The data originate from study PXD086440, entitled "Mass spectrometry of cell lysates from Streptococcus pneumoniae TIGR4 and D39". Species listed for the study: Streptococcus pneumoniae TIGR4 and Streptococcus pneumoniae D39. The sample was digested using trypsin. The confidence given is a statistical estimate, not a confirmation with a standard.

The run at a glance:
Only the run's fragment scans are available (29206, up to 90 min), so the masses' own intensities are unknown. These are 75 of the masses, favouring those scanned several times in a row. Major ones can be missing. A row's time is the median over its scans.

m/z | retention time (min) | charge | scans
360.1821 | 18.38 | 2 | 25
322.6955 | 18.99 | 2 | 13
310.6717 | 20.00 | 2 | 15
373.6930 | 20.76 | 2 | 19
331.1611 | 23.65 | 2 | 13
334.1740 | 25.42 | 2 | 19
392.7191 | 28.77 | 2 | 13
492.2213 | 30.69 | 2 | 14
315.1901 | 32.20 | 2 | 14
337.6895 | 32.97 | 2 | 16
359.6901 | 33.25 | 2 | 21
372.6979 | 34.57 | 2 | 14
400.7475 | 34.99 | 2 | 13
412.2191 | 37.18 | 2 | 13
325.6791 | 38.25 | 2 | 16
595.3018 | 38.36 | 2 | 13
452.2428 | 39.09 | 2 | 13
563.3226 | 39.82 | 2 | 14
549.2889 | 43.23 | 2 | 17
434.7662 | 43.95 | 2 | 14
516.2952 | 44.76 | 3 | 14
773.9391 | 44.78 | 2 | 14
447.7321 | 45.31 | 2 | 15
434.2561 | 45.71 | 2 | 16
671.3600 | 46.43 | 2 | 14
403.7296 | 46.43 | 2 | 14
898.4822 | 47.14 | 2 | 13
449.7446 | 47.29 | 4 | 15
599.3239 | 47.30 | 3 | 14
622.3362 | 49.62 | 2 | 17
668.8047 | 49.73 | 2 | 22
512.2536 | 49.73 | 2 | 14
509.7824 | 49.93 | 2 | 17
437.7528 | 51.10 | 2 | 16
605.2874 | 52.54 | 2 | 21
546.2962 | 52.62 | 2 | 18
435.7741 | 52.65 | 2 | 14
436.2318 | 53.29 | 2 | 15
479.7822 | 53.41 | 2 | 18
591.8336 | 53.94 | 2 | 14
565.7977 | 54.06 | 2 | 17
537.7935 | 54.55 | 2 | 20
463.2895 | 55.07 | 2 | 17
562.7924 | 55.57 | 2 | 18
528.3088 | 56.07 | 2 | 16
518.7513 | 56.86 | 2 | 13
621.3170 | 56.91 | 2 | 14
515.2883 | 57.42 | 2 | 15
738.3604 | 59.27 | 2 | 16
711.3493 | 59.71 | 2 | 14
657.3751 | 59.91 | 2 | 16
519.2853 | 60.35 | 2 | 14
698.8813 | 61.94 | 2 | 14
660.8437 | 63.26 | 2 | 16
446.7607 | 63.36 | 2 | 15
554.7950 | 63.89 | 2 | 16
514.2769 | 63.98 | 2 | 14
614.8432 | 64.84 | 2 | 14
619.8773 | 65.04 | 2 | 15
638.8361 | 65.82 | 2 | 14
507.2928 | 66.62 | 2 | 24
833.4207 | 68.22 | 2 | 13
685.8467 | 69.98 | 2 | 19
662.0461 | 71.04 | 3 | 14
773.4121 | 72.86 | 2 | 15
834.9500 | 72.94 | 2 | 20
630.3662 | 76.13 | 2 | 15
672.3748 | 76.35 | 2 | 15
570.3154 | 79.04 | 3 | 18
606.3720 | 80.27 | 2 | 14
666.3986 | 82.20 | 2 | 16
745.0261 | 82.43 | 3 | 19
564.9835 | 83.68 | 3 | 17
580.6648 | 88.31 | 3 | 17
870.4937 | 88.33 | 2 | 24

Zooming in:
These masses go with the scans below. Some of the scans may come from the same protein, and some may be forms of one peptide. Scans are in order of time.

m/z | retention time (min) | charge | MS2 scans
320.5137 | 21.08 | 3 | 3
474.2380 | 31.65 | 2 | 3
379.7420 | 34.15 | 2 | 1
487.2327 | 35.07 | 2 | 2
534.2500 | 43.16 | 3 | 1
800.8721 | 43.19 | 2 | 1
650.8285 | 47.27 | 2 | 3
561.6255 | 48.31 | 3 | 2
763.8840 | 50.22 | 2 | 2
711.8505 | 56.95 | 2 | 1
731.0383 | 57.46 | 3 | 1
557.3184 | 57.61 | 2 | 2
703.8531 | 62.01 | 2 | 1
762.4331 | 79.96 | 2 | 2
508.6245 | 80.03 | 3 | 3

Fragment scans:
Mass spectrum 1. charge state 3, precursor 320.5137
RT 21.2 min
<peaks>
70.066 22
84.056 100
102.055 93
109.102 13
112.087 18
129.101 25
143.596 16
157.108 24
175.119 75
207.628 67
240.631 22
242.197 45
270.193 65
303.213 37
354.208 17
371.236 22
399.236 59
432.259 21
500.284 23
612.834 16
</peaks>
Leading candidate: RIEEEKR (99%)
Fragment annotation: imm(E) at 102.055, imm(R-NH3) at 112.087, y2-NH3++ at 143.596, y1-H2O at 157.108, y1 at 175.119, y3-H2O++ at 207.628, a2 at 242.197, b2 at 270.193, y2 at 303.213, b3 at 399.236, y3 at 432.259

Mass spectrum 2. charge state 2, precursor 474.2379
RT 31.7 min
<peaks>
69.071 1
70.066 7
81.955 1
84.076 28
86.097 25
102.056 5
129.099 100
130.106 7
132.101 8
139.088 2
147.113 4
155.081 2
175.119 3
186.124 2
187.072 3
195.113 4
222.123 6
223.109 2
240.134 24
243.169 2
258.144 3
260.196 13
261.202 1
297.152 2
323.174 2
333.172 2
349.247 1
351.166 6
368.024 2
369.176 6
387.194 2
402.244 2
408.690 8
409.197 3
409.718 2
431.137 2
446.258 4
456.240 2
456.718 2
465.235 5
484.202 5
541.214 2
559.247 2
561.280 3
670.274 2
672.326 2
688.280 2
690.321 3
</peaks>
Leading candidate: EKEDGEKI (99%)
Fragment annotation: imm(L/I) at 86.097, a1 at 102.056, y1 at 132.101, b2-H2O at 240.134, y2-NH3 at 243.169, b2 at 258.144, y2 at 260.196, b3-H2O at 369.176, b3 at 387.194, b7++ at 408.690, y7++ at 409.718, internal EDGE at 431.137, y4 at 446.258, p-H2O++ at 465.235, b4-H2O at 484.202, b5 at 559.247, y5 at 561.280, b6-H2O at 670.274, y6-H2O at 672.326, b6 at 688.280, y6 at 690.321

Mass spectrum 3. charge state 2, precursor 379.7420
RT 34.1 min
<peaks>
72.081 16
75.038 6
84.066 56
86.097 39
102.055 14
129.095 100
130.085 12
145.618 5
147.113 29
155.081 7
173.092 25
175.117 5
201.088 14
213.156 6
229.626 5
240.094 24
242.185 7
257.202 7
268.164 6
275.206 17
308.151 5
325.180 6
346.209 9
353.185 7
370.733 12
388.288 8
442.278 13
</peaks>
Leading candidate: no peptide assigned

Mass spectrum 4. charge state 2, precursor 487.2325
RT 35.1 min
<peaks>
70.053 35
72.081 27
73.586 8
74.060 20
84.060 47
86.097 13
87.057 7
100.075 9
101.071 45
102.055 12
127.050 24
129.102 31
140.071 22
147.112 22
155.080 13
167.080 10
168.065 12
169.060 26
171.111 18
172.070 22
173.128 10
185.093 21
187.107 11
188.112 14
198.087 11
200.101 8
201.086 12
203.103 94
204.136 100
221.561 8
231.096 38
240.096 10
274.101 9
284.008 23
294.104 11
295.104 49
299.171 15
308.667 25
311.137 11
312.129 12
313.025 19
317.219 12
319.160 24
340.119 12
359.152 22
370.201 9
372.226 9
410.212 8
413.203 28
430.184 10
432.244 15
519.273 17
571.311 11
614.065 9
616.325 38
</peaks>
Leading candidate: EGGNPSLDGK (99%)
Fragment annotation: imm(L/I) at 86.097, a1 at 102.055, y1-H2O at 129.102, y1 at 147.112, b2-H2O at 169.060, y2-NH3 at 187.107, y2 at 204.136, y6++ at 308.667, y3 at 319.160, b4-H2O at 340.119, internal PSLD at 413.203, y4 at 432.244, y5 at 519.273, y6 at 616.325

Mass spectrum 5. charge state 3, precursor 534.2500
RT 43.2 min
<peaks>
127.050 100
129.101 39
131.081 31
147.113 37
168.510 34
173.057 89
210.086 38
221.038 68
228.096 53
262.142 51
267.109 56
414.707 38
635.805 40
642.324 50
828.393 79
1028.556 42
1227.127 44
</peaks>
Leading candidate: GDGTGGQSIWHDKDK (90%)
Fragment annotation: y1 at 147.113, b2 at 173.057, y2 at 262.142, y6++ at 414.707, y11++ at 635.805, y5 at 642.324, y6 at 828.393

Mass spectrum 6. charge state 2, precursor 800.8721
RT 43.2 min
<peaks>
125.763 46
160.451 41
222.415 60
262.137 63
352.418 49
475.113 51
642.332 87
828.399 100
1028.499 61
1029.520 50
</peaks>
Same neutral mass as scan 5, in a different charge state and at about the same time. Recurring here: scan 5's y2, y5 and y6.
Leading candidate: GDGTGGQSIWHDKDK (90%)
Fragment annotation: y2 at 262.137, y5 at 642.332, y6 at 828.399, y8 at 1028.499

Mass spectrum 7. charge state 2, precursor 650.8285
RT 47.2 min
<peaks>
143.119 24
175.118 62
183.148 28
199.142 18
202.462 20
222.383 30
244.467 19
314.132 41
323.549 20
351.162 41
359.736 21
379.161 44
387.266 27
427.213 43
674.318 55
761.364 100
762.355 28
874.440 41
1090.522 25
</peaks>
Leading candidate: LPSELSGGEQQR (90%)
Fragment annotation: y1 at 175.118, a2 at 183.148, b4 at 427.213, y6 at 674.318, y7 at 761.364, y8 at 874.440, y10 at 1090.522

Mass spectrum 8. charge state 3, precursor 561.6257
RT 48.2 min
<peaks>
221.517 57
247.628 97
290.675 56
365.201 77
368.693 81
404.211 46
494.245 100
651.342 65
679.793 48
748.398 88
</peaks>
Leading candidate: RAHELEAGAPATQGFK (90%)
Fragment annotation: b4++ at 247.628, b3 at 365.201, b6++ at 368.693, b7++ at 404.211, b4 at 494.245, y6 at 651.342, y7 at 748.398

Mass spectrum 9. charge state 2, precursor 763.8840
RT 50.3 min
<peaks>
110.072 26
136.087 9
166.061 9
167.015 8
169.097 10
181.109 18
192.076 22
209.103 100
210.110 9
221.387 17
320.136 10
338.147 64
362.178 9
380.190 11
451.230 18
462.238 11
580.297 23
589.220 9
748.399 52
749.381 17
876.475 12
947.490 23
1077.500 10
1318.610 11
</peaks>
Compared with scan 8, this peptide measures about 156.10 Da lighter. Shared peaks include that scan's y7. Shifted by that mass: that scan's b3 to 209.103 (b2 here), b4 to 338.147 (b3 here).
Leading candidate: AHELEAGAPATQGFK (90%)
Fragment annotation: imm(H) at 110.072, internal AP at 169.097, a2 at 181.109, b2 at 209.103, b3-H2O at 320.136, b3 at 338.147, internal HEL at 380.190, b4 at 451.230, y4-NH3 at 462.238, y7 at 748.399, y10 at 947.490

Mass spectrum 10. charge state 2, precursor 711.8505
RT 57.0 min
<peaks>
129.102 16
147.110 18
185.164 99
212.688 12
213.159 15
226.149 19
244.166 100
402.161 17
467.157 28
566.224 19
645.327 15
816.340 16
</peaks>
Leading candidate: VIDGFM[Oxidation]VQTGDPK (90%)
Fragment annotation: y1-H2O at 129.102, a2 at 185.164, b2 at 213.159, y2 at 244.166, internal QTGD at 402.161, internal DGFM[Oxidation] at 467.157, y6 at 645.327

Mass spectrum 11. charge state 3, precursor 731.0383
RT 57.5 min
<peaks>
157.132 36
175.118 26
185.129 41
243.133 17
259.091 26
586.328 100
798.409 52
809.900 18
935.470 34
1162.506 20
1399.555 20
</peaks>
Leading candidate: ALEEIESGNVTIHPDPEGKR (90%)
Fragment annotation: a2 at 157.132, y1 at 175.118, b2 at 185.129, internal LE at 243.133, internal EE at 259.091, y5 at 586.328, y7 at 798.409, y15-NH3++ at 809.900, y8 at 935.470

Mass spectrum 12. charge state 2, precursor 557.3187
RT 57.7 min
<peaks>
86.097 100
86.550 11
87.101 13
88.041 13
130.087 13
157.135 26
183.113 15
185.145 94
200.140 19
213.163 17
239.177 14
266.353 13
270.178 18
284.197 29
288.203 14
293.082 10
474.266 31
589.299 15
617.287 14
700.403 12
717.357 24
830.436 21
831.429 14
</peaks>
Leading candidate: IAVLQDGEIR (99%)
Fragment annotation: imm(L/I) at 86.097, imm(L/I) M+1 at 87.101, a2 at 157.135, b3 at 284.197, y2 at 288.203, y4 at 474.266, y5 at 589.299, y6 at 717.357, y7 at 830.436

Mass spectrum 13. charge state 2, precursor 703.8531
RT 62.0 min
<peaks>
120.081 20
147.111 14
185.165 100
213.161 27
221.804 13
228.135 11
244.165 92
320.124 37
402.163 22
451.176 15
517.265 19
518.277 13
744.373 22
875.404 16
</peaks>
Leading candidate: VIDGFMVQTGDPK (90%)
Fragment annotation: imm(F) at 120.081, y1 at 147.111, a2 at 185.165, b2 at 213.161, internal VQ at 228.135, y2 at 244.165, internal DGF at 320.124, internal QTGD at 402.163, y5 at 517.265, b7-H2O at 744.373

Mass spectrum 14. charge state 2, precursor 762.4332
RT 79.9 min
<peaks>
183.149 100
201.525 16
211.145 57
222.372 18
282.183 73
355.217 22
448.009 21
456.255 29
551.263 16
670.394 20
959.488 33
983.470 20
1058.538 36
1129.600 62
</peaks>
Leading candidate: LAPLAVENFLTHAK (85%)
Fragment annotation: b3 at 282.183, y4 at 456.255, y8 at 959.488, y10 at 1129.600

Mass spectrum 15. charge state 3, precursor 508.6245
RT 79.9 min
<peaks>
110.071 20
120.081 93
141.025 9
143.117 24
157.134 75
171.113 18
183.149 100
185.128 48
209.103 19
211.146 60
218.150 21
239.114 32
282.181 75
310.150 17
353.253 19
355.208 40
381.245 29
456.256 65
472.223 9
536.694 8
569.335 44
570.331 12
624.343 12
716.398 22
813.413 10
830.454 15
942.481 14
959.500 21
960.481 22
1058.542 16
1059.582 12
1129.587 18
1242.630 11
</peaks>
Same neutral mass as scan 14, at another charge and at about the same time. Shared peaks include that scan's b3, y4, y8 and y10.
Leading candidate: LAPLAVENFLTHAK (99%)
Fragment annotation: imm(H) at 110.071, imm(F) at 120.081, internal AV-CO at 143.117, a2 at 157.134, internal AV at 171.113, internal PL-CO at 183.149, b2 at 185.128, internal HA at 209.103, internal PL at 211.146, y2 at 218.150, internal TH at 239.114, b3 at 282.181, internal THA at 310.150, y3 at 355.208, y4 at 456.256, y5 at 569.335, y6 at 716.398, y7-NH3 at 813.413, y7 at 830.454, y8-NH3 at 942.481, y8 at 959.500, y9 at 1058.542, y10 at 1129.587

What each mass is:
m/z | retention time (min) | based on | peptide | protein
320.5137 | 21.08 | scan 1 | RIEEEKR | rpoZ
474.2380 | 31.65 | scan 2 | EKEDGEKI | rpoZ
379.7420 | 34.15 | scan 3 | unknown | -
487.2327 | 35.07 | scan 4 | EGGNPSLDGK | Peptidyl-prolyl cis-trans isomerase (A0A0H2UPH6)
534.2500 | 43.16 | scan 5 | GDGTGGQSIWHDKDK | Peptidyl-prolyl cis-trans isomerase (A0A0H2UPH6)
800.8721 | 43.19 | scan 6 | GDGTGGQSIWHDKDK | Peptidyl-prolyl cis-trans isomerase (A0A0H2UPH6)
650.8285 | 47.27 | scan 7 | LPSELSGGEQQR | proV
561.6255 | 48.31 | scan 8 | RAHELEAGAPATQGFK | rpoZ
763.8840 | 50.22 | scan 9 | AHELEAGAPATQGFK | rpoZ
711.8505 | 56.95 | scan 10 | VIDGFM[Oxidation]VQTGDPK | Peptidyl-prolyl cis-trans isomerase (A0A0H2UPH6)
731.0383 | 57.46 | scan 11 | ALEEIESGNVTIHPDPEGKR | rpoZ
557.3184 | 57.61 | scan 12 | IAVLQDGEIR | proV
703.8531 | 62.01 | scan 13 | VIDGFMVQTGDPK | Peptidyl-prolyl cis-trans isomerase (A0A0H2UPH6)
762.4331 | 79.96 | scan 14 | LAPLAVENFLTHAK | Peptidyl-prolyl cis-trans isomerase (A0A0H2UPH6)
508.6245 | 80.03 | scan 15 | LAPLAVENFLTHAK | Peptidyl-prolyl cis-trans isomerase (A0A0H2UPH6)

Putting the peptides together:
- Scans 1, 2, 8, 9 and 11: 5 peptides of DNA-directed RNA polymerase subunit omega (rpoZ, Q04J38). These scans cover residues 27-42, 50-69, 75-81 and 97-104 of its 104 residues.
- Scans 4, 5, 6, 10, 13, 14 and 15: 4 peptides of Peptidyl-prolyl cis-trans isomerase (SP_0771, A0A0H2UPH6). These scans cover residues 93-106, 118-145 and 211-220 of its 267 residues.
- Scans 7 and 12: 2 peptides of ABC-type quaternary amine transporter (proV, A0A0H2URQ9). These scans cover residues 132-143 and 206-215 of its 242 residues.